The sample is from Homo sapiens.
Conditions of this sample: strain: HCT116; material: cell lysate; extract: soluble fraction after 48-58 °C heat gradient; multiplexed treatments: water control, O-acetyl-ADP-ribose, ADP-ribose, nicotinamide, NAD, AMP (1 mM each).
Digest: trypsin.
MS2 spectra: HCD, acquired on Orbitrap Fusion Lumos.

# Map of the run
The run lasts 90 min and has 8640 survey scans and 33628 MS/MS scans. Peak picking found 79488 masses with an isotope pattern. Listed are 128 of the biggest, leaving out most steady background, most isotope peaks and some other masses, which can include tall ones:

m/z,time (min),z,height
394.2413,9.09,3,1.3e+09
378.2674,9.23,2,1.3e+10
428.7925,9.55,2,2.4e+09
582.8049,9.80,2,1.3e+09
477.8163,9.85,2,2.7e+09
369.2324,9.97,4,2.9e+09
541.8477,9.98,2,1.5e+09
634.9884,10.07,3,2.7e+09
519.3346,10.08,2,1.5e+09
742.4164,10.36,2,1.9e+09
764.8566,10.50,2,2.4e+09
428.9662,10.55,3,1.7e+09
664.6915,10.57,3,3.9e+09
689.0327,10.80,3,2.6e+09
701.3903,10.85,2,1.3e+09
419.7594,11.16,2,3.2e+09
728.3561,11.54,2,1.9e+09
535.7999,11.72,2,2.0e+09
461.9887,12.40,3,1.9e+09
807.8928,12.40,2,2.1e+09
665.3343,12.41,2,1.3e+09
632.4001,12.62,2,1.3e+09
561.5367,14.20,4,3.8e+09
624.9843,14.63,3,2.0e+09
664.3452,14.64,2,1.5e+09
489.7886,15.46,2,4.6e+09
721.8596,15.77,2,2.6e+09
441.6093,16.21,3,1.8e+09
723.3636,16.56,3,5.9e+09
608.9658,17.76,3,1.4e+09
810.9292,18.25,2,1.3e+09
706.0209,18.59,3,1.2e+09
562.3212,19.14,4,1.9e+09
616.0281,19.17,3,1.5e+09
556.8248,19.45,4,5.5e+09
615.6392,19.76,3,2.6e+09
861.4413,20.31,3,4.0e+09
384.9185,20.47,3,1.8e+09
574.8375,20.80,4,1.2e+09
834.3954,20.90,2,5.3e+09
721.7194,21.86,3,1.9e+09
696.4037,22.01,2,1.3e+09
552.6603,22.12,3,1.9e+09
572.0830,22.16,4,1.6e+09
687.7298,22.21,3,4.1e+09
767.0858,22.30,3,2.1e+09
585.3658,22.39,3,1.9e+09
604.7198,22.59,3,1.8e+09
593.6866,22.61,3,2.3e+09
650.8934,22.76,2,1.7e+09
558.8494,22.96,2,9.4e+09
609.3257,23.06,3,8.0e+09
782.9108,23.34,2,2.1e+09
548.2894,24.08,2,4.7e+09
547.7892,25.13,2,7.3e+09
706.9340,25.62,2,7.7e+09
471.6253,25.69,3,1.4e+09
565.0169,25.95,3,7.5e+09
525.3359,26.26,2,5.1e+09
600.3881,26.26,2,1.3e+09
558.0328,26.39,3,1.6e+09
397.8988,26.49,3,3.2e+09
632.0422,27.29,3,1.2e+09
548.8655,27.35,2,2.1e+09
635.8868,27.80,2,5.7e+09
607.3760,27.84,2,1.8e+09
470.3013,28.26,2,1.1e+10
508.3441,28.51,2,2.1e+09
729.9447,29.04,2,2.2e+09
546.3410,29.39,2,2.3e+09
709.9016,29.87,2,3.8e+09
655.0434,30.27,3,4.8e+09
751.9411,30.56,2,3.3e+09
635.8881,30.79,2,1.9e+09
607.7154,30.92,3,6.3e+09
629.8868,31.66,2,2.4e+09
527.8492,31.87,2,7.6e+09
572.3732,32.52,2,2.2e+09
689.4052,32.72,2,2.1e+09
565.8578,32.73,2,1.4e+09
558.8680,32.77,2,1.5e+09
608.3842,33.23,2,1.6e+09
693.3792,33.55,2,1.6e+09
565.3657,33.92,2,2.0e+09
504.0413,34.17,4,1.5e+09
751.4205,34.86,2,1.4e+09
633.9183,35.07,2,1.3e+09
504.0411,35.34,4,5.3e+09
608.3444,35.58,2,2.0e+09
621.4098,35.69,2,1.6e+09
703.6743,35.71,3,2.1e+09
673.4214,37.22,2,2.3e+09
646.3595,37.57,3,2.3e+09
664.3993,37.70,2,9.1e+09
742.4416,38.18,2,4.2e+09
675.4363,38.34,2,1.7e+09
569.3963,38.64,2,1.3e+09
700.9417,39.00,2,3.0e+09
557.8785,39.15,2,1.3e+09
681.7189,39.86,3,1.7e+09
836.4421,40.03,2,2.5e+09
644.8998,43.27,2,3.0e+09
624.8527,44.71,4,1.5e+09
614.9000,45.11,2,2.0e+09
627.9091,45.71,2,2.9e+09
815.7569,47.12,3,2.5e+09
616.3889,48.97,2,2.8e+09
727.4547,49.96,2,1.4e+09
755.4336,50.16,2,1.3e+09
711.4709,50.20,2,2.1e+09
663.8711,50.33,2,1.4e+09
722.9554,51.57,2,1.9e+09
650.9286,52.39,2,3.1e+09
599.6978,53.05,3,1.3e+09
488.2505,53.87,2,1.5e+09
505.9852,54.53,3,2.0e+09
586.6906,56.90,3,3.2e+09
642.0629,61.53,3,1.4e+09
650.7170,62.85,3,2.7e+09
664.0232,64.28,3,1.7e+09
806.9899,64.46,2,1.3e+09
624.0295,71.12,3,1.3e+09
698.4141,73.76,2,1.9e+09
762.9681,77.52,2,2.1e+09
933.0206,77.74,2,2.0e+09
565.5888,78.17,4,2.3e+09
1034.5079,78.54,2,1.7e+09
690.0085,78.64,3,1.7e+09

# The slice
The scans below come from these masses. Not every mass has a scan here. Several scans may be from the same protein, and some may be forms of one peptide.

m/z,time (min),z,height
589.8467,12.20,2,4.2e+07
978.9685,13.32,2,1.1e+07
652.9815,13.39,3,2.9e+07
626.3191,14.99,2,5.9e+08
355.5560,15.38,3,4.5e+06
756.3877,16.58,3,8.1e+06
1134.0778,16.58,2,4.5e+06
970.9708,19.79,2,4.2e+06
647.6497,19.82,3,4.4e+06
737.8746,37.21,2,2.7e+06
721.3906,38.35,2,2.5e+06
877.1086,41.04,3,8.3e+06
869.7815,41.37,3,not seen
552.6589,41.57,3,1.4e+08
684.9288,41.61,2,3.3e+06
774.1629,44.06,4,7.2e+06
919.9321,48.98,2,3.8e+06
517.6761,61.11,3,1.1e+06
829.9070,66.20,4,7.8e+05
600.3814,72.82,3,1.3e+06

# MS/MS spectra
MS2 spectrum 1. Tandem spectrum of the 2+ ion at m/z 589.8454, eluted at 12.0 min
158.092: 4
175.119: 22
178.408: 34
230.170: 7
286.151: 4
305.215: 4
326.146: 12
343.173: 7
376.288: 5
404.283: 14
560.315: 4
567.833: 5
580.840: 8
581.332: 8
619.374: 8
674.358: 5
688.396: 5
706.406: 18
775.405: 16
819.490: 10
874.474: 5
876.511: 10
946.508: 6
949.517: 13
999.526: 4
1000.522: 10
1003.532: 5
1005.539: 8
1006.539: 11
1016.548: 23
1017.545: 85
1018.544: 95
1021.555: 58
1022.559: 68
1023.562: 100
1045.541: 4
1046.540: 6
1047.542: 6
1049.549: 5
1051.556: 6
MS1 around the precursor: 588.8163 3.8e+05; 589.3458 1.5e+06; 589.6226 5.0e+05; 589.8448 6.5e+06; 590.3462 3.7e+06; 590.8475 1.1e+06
Fragment matches:
158.092 y1-17
175.119 y1
286.151 y2-17
305.215 cleaved tag
343.173 y3-17
376.288 a1
404.283 b1
560.315 y5
580.840 p-18^2+
581.332 p-17^2+
619.374 b3
674.358 y6
688.396 b4-18
706.406 b4
775.405 y7
819.490 b5
876.511 b6
Sequence: (+304.21)-VTNSLGQR [almost certain, 99%]
Source protein: Nectin-3 (NECTIN3, Q9NQS3)

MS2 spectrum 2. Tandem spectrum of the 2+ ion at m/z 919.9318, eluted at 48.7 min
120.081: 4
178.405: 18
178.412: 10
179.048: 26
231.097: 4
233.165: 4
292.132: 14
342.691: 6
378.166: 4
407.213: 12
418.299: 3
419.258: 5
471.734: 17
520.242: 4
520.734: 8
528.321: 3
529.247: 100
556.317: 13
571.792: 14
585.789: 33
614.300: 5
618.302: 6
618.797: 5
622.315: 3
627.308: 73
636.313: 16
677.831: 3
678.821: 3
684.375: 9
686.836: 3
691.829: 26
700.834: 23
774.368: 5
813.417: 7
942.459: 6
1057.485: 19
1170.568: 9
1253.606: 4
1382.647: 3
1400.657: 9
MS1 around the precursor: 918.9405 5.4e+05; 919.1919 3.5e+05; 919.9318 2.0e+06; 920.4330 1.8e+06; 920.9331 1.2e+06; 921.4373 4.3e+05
Fragment matches:
120.081 immonium F
179.048 y1
231.097 TE internal
292.132 y2
378.166 TEF internal
419.258 b1
520.242 b6-18^2+
520.734 b6-17^2+
528.321 a2
529.247 b6^2+
556.317 b2
585.789 b7^2+
627.308 b8-18^2+
636.313 b8^2+
684.375 b3
691.829 b9-18^2+
700.834 b9^2+
774.368 b10^2+
813.417 b4
942.459 b5
1057.485 b6
1170.568 b7
1253.606 b8-18
1382.647 b9-18
1400.657 b9
Sequence: (+304.21)-NHQEEDLTEFLC(+57.02) [almost certain, 99%]
Source protein: Protein canopy homolog 3 (CNPY3, Q9BT09)

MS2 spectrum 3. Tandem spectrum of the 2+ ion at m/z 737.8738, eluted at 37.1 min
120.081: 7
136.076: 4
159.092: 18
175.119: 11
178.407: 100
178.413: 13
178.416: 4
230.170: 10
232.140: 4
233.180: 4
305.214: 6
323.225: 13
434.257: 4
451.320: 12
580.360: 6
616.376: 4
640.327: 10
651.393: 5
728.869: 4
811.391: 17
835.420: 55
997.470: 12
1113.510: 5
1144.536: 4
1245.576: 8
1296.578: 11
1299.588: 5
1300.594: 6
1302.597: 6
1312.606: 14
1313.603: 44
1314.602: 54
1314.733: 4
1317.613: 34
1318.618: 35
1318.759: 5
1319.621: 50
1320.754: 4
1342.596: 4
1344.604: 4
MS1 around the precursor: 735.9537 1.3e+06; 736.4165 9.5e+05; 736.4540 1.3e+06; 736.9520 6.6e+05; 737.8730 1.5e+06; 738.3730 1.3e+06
Fragment matches:
120.081 immonium F
136.076 immonium Y
159.092 immonium W
175.119 y1
232.140 y2
305.214 cleaved tag
640.327 b3
728.869 p-18^2+
811.391 b5
835.420 y7
997.470 b6
1113.510 y9
1144.536 b7
Sequence: (+304.21)-GYDGNWFVGR [almost certain, 99%]
Source protein: Nectin-3 (NECTIN3, Q9NQS3)

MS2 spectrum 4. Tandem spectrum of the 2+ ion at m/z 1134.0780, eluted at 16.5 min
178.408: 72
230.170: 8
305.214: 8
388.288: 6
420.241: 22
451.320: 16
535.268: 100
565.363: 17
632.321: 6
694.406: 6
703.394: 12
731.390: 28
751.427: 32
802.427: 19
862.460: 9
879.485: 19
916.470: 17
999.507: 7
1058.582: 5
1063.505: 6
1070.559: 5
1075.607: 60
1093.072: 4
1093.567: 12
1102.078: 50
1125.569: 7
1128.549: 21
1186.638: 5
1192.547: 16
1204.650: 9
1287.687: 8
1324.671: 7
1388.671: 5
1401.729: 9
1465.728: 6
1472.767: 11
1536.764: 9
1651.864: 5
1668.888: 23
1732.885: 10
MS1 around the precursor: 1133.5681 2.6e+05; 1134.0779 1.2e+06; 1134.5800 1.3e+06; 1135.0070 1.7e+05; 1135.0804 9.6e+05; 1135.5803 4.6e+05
Fragment matches:
305.214 cleaved tag
420.241 b1
451.320 y1
535.268 b2
565.363 y2
632.321 b3
694.406 y3
703.394 a4
731.390 b4
751.427 y4
802.427 b5
862.460 y5-17
879.485 y5
916.470 b6
999.507 b7-64
1058.582 y7-17
1063.505 b7
1075.607 y7
1102.078 p-64^2+
1125.569 p-17^2+
1128.549 b8-64
1186.638 y8-18
1192.547 b8
1204.650 y8
1287.687 y9-64
1324.671 b10-64
1388.671 b10
1401.729 y10-64
1465.728 y10
1472.767 y11-64
1536.764 y11
1668.888 y13-64
1732.885 y13
Sequence: (+304.21)-DDPVANM(+15.99)EPVQGENK(+304.21) [almost certain, 99%]
Source protein: Dynein axonemal assembly factor 10 (DNAAF10, Q96MX6)

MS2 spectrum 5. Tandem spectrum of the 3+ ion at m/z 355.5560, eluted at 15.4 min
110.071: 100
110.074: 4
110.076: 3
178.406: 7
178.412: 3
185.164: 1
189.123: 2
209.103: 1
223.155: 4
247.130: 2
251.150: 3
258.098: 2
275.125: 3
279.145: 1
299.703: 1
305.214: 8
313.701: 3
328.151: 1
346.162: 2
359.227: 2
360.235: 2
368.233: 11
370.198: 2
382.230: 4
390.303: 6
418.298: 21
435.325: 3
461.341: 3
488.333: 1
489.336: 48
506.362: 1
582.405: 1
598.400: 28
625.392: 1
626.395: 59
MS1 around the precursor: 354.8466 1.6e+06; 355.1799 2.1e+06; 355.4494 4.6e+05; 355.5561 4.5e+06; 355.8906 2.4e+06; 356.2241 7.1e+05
Fragment matches:
110.071 immonium H
189.123 y2
209.103 AH internal
223.155 HL-28 internal
247.130 HH-28 internal
251.150 HL internal
275.125 HH internal
305.214 cleaved tag
313.701 b3^2+
346.162 AHH internal
382.230 b4^2+
390.303 a1
418.298 b1
461.341 a2
489.336 b2
598.400 a3
626.395 b3
Sequence: (+304.21)-LAHHLVA [highly likely, 90%]
Source protein: DNA replication licensing factor MCM4 (MCM4, P33991)

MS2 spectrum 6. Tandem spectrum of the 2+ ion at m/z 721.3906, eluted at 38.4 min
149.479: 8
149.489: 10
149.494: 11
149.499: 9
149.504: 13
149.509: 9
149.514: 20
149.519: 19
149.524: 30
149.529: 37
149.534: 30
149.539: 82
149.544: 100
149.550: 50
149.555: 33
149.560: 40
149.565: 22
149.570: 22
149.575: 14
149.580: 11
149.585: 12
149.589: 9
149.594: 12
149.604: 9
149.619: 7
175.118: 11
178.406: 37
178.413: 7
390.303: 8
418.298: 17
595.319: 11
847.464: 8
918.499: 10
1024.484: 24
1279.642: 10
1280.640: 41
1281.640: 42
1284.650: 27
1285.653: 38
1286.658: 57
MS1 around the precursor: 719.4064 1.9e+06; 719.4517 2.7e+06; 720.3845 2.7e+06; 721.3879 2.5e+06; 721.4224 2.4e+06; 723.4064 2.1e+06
Fragment matches:
175.118 y1
390.303 a1
418.298 b1
595.319 y5
847.464 b4
918.499 b5
1024.484 y8
Sequence: (+304.21)-IWNEAVSYR [highly likely, 90%]
Source protein: Pseudouridylate synthase PUS7L (PUS7L, Q9H0K6)

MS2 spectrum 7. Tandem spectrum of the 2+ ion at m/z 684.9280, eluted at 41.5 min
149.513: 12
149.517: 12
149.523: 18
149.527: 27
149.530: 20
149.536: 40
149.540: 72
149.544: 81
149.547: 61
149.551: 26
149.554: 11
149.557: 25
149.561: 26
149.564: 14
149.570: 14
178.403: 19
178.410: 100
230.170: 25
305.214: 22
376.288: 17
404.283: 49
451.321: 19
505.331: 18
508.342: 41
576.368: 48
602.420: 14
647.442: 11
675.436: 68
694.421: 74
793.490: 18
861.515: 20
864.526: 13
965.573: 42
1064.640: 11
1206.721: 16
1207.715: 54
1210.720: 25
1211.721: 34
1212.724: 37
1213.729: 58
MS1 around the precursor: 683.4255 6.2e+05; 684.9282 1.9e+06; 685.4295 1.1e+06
Fragment matches:
305.214 cleaved tag
376.288 a1
404.283 b1
451.321 y1
505.331 b2
508.342 y2
576.368 b3
647.442 a4
675.436 b4
694.421 y3
793.490 y4
861.515 b5
864.526 y5
965.573 y6
Sequence: (+304.21)-VTAVWGK(+304.21) [almost certain, 99%]
Source protein: Nectin-3 (NECTIN3, Q9NQS3)

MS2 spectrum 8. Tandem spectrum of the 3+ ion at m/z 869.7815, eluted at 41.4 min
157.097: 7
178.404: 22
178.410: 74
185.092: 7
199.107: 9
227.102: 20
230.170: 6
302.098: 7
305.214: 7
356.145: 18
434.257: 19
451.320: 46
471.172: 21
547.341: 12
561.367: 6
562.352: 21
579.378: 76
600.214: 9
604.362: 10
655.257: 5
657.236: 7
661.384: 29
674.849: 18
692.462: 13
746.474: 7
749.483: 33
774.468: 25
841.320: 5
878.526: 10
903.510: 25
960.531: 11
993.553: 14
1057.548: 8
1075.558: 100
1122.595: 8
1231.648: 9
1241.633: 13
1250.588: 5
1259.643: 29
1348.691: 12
Fragment matches:
157.097 PS-28 internal
185.092 PS internal
199.107 PE-28 internal
227.102 PE internal
302.098 EGD internal
305.214 cleaved tag
356.145 PEE internal
434.257 b1
451.320 y1
471.172 PEED internal
547.341 b2
561.367 y2-18
562.352 y2-17
579.378 y2
600.214 PEEDE internal
604.362 b3
655.257 PSPEED internal
657.236 PEEDEG internal
661.384 b4
674.849 y9^2+
692.462 y3
746.474 a5
749.483 y4
774.468 b5
878.526 y5
903.510 b6
960.531 b7
993.553 y6
1057.548 b8-18
1075.558 b8
1122.595 y7
1231.648 a10
1241.633 b10-18
1259.643 b10
1348.691 y9
Sequence: (+304.21)-ELGGLEGDPSPEEDEGIQK(+304.21) [almost certain, 99%]
Source protein: Protein canopy homolog 3 (CNPY3, Q9BT09)

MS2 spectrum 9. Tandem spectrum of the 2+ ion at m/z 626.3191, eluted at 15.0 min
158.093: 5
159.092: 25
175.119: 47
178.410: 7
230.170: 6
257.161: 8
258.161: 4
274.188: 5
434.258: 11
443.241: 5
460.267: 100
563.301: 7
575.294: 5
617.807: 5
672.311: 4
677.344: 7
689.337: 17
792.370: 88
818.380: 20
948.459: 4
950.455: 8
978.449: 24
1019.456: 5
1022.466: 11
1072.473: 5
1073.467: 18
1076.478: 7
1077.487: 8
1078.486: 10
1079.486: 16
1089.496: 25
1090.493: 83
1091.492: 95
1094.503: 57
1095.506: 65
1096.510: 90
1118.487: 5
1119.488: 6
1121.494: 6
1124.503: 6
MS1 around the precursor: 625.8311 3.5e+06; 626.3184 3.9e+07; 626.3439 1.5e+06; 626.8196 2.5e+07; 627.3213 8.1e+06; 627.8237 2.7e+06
Fragment matches:
158.093 y1-17
159.092 immonium W
175.119 y1
257.161 y2-17
274.188 y2
434.258 b1
443.241 y3-17
460.267 y3
563.301 b2
575.294 y4
617.807 p-17^2+
672.311 y5-17
677.344 b3
689.337 y5
792.370 b4
818.380 y6
950.455 a5
978.449 b5
Sequence: (+304.21)-EENDWVR [almost certain, 99%]
Source protein: Protein canopy homolog 3 (CNPY3, Q9BT09)

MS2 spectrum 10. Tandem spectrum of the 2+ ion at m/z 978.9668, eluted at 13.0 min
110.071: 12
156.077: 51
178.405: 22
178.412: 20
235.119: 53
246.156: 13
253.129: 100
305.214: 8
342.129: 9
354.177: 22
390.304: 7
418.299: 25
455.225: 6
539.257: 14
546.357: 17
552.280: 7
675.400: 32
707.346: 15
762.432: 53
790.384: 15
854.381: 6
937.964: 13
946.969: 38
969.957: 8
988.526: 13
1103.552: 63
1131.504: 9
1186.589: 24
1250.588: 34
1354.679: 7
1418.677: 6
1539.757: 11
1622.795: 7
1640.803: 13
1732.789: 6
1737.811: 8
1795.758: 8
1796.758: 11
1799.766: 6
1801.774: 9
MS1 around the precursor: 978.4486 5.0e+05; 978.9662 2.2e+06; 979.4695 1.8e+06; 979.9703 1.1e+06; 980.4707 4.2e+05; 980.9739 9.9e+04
Fragment matches:
110.071 immonium H
156.077 y1
235.119 y2-18
253.129 y2
305.214 cleaved tag
342.129 PED internal
354.177 y3
390.304 a1
418.299 b1
455.225 PAGQT internal
539.257 y5
546.357 b2
552.280 PAGQTP internal
675.400 b3
707.346 y7
762.432 b4
790.384 y8-64
854.381 y8
946.969 p-64^2+
969.957 p-18^2+
988.526 b6
1103.552 b7
1131.504 y11-64
1186.589 b8-64
1250.588 b8
1354.679 b10-64
1418.677 b10
1539.757 b12-64
1640.803 b13-64
Sequence: (+304.21)-LQESPEDM(+15.99)PAGQTPH [almost certain, 99%]
Source protein: DNA replication licensing factor MCM4 (MCM4, P33991)

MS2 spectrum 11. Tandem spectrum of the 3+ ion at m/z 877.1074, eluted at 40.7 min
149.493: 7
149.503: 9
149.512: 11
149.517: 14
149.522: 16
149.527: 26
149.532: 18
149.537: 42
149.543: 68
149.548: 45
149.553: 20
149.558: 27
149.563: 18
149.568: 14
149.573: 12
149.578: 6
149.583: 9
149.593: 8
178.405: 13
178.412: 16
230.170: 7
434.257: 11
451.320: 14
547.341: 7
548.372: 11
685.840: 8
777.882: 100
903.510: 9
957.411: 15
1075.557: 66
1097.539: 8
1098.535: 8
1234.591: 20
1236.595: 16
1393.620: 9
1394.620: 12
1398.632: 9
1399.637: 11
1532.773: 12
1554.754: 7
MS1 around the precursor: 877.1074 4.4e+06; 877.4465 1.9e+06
Fragment matches:
434.257 b1
451.320 y1
547.341 b2
685.840 y9^2+
777.882 y11^2+
903.510 b6
1075.557 b8
1098.535 y18^2+
1554.754 y11
Sequence: (+304.21)-ELGGLEGDPSPEEDEGIQK(+304.21) and a sodium ion in place of a proton (+21.982 Da), position not fixed by the fragments [about even, 40%]; alternatively something else [about even, 60%]
Source protein: Protein canopy homolog 3 (CNPY3, Q9BT09), if the peptide is right

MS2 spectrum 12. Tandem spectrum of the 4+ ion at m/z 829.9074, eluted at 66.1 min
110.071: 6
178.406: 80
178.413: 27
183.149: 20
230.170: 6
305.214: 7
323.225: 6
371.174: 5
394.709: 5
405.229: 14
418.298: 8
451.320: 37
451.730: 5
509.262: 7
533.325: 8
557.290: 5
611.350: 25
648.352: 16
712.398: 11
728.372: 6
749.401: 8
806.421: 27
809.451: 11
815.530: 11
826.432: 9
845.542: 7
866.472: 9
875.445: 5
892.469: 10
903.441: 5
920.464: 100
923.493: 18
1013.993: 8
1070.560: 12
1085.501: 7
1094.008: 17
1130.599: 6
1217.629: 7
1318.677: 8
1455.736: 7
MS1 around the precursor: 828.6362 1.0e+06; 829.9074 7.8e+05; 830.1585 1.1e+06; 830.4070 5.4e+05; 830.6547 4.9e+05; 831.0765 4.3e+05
Fragment matches:
110.071 immonium H
305.214 cleaved tag
371.174 PIC(+57.02) internal
405.229 y4^2+
418.298 b1
451.320 y1
533.325 b2
611.350 y2
648.352 b3
712.398 y3
728.372 y10^2+
749.401 b4
806.421 b5
809.451 y4
826.432 y12^2+
866.472 y5
892.469 a6
903.441 b6-17
920.464 b6
923.493 y6
1013.993 y15^2+
1070.560 y7
1085.501 y16-17^2+
1094.008 y16^2+
1130.599 b8
1217.629 y8
1318.677 y9
1455.736 y10
Sequence: (+304.21)-LDDTGNPIC(+57.02)SC(+57.02)QPVHTFFGGPTC(+57.02)K(+304.21) [almost certain, 99%]
Source protein: E3 ubiquitin-protein ligase RFWD3 (RFWD3, Q6PCD5)

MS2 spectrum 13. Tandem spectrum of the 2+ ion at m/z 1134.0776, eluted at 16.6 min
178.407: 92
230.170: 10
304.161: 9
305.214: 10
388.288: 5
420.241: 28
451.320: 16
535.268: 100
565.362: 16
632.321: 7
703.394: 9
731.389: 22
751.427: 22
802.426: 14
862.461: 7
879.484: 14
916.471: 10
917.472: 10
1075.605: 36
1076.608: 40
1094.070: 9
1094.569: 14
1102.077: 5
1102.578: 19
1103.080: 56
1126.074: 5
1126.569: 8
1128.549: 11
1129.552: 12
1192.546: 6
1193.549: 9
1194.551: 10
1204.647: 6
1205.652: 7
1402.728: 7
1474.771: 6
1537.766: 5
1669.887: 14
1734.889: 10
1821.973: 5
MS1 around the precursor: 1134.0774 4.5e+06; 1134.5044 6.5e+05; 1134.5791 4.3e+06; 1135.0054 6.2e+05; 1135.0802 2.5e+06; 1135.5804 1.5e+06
Same precursor as scan 4 and at about the same time. The peaks in common include scan 4's b6, b8, y1, y2, y4, y5, y7 and y8.
Fragment matches:
305.214 cleaved tag
420.241 b1
451.320 y1
535.268 b2
565.362 y2
632.321 b3
703.394 a4
731.389 b4
751.427 y4
802.426 b5
862.461 y5-17
879.484 y5
916.471 b6
917.472 b6 13C
1075.605 y7
1076.608 y7 13C
1102.077 p-64^2+
1128.549 b8-64
1129.552 b8-64 13C
1192.546 b8
1193.549 b8 13C
1194.551 b8 13C2
1204.647 y8
1205.652 y8 13C
Sequence: (+304.21)-DDPVANM(+15.99)EPVQGENK(+304.21) [almost certain, 99%]
Source protein: Dynein axonemal assembly factor 10 (DNAAF10, Q96MX6)

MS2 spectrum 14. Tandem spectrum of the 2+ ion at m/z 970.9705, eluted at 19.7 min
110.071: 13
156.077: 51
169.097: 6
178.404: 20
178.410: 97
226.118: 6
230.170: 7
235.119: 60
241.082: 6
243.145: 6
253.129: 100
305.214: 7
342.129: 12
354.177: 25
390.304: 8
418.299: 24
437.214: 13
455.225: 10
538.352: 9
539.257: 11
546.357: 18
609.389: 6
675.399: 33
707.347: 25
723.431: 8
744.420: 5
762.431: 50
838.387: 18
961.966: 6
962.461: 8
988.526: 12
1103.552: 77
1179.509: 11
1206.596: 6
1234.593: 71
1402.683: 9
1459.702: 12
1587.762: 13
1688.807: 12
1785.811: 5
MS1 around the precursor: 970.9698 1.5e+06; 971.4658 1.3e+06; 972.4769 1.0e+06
Compared with scan 10, this peptide measures about 15.99 Da lighter. Shared peaks include scan 10's b4, b6, b7, y1, y2, y3, y5 and y7. Shifted by that mass: that scan's b8 to 1234.593, b10 to 1402.683, y8 to 838.387.
Fragment matches:
110.071 immonium H
156.077 y1
169.097 PA internal
226.118 PAG internal
235.119 y2-18
253.129 y2
305.214 cleaved tag
342.129 PED internal
354.177 y3
390.304 a1
418.299 b1
455.225 PAGQT internal
539.257 y5
546.357 b2
675.399 b3
707.347 y7
744.420 b4-18
762.431 b4
838.387 y8
961.966 p-18^2+
962.461 p-17^2+
988.526 b6
1103.552 b7
1179.509 y11
1206.596 a8
1234.593 b8
1402.683 b10
1459.702 b11
1587.762 b12
1688.807 b13
Sequence: (+304.21)-LQESPEDMPAGQTPH [almost certain, 99%]
Source protein: DNA replication licensing factor MCM4 (MCM4, P33991)

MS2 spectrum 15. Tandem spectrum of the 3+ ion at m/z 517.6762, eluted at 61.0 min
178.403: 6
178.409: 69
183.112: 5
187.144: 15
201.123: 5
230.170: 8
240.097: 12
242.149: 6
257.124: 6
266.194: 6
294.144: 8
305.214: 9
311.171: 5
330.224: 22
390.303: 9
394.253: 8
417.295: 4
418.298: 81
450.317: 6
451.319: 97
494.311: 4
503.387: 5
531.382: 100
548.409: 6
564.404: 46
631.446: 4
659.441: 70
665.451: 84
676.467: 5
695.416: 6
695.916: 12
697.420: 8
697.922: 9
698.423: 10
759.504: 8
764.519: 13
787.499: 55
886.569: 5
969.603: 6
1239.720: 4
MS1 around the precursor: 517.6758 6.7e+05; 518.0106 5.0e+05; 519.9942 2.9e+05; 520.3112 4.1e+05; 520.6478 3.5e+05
Fragment matches:
183.112 VT-18 internal
201.123 VT internal
242.149 IQ internal
257.124 QQ internal
305.214 cleaved tag
390.303 a1
418.298 b1
451.319 y1
503.387 a2
531.382 b2
564.404 y2
631.446 a3
659.441 b3
665.451 y3
759.504 a4
764.519 y4
787.499 b4
886.569 b5
969.603 b6-18
Sequence: (+304.21)-LIQQVTLK(+304.21) [almost certain, 99%]
Source protein: Mannosyl-oligosaccharide glucosidase (MOGS, Q13724)

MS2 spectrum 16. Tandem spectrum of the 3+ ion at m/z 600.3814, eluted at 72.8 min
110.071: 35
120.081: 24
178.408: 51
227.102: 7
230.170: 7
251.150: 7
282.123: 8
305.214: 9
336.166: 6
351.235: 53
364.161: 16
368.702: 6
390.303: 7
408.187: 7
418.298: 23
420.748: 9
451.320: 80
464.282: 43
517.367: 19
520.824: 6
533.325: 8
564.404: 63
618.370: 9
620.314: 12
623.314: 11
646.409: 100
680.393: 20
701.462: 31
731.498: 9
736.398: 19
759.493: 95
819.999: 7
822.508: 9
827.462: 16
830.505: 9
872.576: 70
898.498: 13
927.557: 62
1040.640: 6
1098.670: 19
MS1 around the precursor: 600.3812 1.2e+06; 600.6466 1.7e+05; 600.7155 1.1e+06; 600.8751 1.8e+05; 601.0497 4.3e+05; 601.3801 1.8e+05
Fragment matches:
110.071 immonium H
227.102 PE internal
251.150 HL internal
305.214 cleaved tag
351.235 y3^2+
364.161 PEH internal
390.303 a1
418.298 b1
451.320 y1
464.282 y5^2+
517.367 b2
520.824 y6^2+
564.404 y2
618.370 b8^2+
646.409 b3
701.462 y3
731.498 a4
759.493 b4
830.505 y4
872.576 b5
927.557 y5
1040.640 y6
1098.670 b7
Sequence: (+304.21)-IVEILPEHLK(+304.21) [almost certain, 99%]
Source protein: Leucine-rich repeats and immunoglobulin-like domains protein 3 (LRIG3, Q6UXM1)

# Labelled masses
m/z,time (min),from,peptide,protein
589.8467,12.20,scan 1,(+304.21)-VTNSLGQR,NECTIN3
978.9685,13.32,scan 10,(+304.21)-LQESPEDM(+15.99)PAGQTPH,MCM4
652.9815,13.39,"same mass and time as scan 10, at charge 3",(+304.21)-LQESPEDM(+15.99)PAGQTPH,MCM4
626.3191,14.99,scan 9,(+304.21)-EENDWVR,CNPY3
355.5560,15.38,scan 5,(+304.21)-LAHHLVA,MCM4
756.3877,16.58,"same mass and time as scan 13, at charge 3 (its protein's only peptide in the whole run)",(+304.21)-DDPVANM(+15.99)EPVQGENK(+304.21),DNAAF10 (rests on one peptide)
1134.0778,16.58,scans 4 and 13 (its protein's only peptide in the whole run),(+304.21)-DDPVANM(+15.99)EPVQGENK(+304.21),DNAAF10 (rests on one peptide)
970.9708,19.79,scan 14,(+304.21)-LQESPEDMPAGQTPH,MCM4
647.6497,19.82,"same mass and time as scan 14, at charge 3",(+304.21)-LQESPEDMPAGQTPH,MCM4
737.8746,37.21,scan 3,(+304.21)-GYDGNWFVGR,NECTIN3
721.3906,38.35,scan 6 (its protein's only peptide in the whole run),(+304.21)-IWNEAVSYR,PUS7L (rests on one peptide)
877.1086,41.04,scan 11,(+304.21)-ELGGLEGDPSPEEDEGIQK(+304.21) with a sodium ion in place of a proton (+21.982 Da); the site is not settled (only a guess),"CNPY3, if the peptide is right"
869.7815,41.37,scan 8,(+304.21)-ELGGLEGDPSPEEDEGIQK(+304.21),CNPY3
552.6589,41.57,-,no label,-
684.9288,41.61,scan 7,(+304.21)-VTAVWGK(+304.21),NECTIN3
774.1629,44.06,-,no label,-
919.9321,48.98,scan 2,(+304.21)-NHQEEDLTEFLC(+57.02),CNPY3
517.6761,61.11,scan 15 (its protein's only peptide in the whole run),(+304.21)-LIQQVTLK(+304.21),MOGS (rests on one peptide)
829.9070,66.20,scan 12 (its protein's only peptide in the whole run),(+304.21)-LDDTGNPIC(+57.02)SC(+57.02)QPVHTFFGGPTC(+57.02)K(+304.21),RFWD3 (rests on one peptide)
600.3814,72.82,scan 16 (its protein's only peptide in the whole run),(+304.21)-IVEILPEHLK(+304.21),LRIG3 (rests on one peptide)

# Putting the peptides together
- Scans 1, 3 and 7: 3 peptides of Nectin-3 (NECTIN3, Q9NQS3). These scans cover residues 66-72, 275-284 and 340-347 of its 549 residues.
- Scans 2, 8 and 9: 3 peptides of Protein canopy homolog 3 (CNPY3, Q9BT09). These scans cover residues 38-44, 183-194 and 248-266 of its 278 residues. Scan 11 may belong here too.
- Scans 5, 10 and 14: 2 peptides of DNA replication licensing factor MCM4 (MCM4, P33991). These scans cover residues 354-368 and 662-668 of its 863 residues.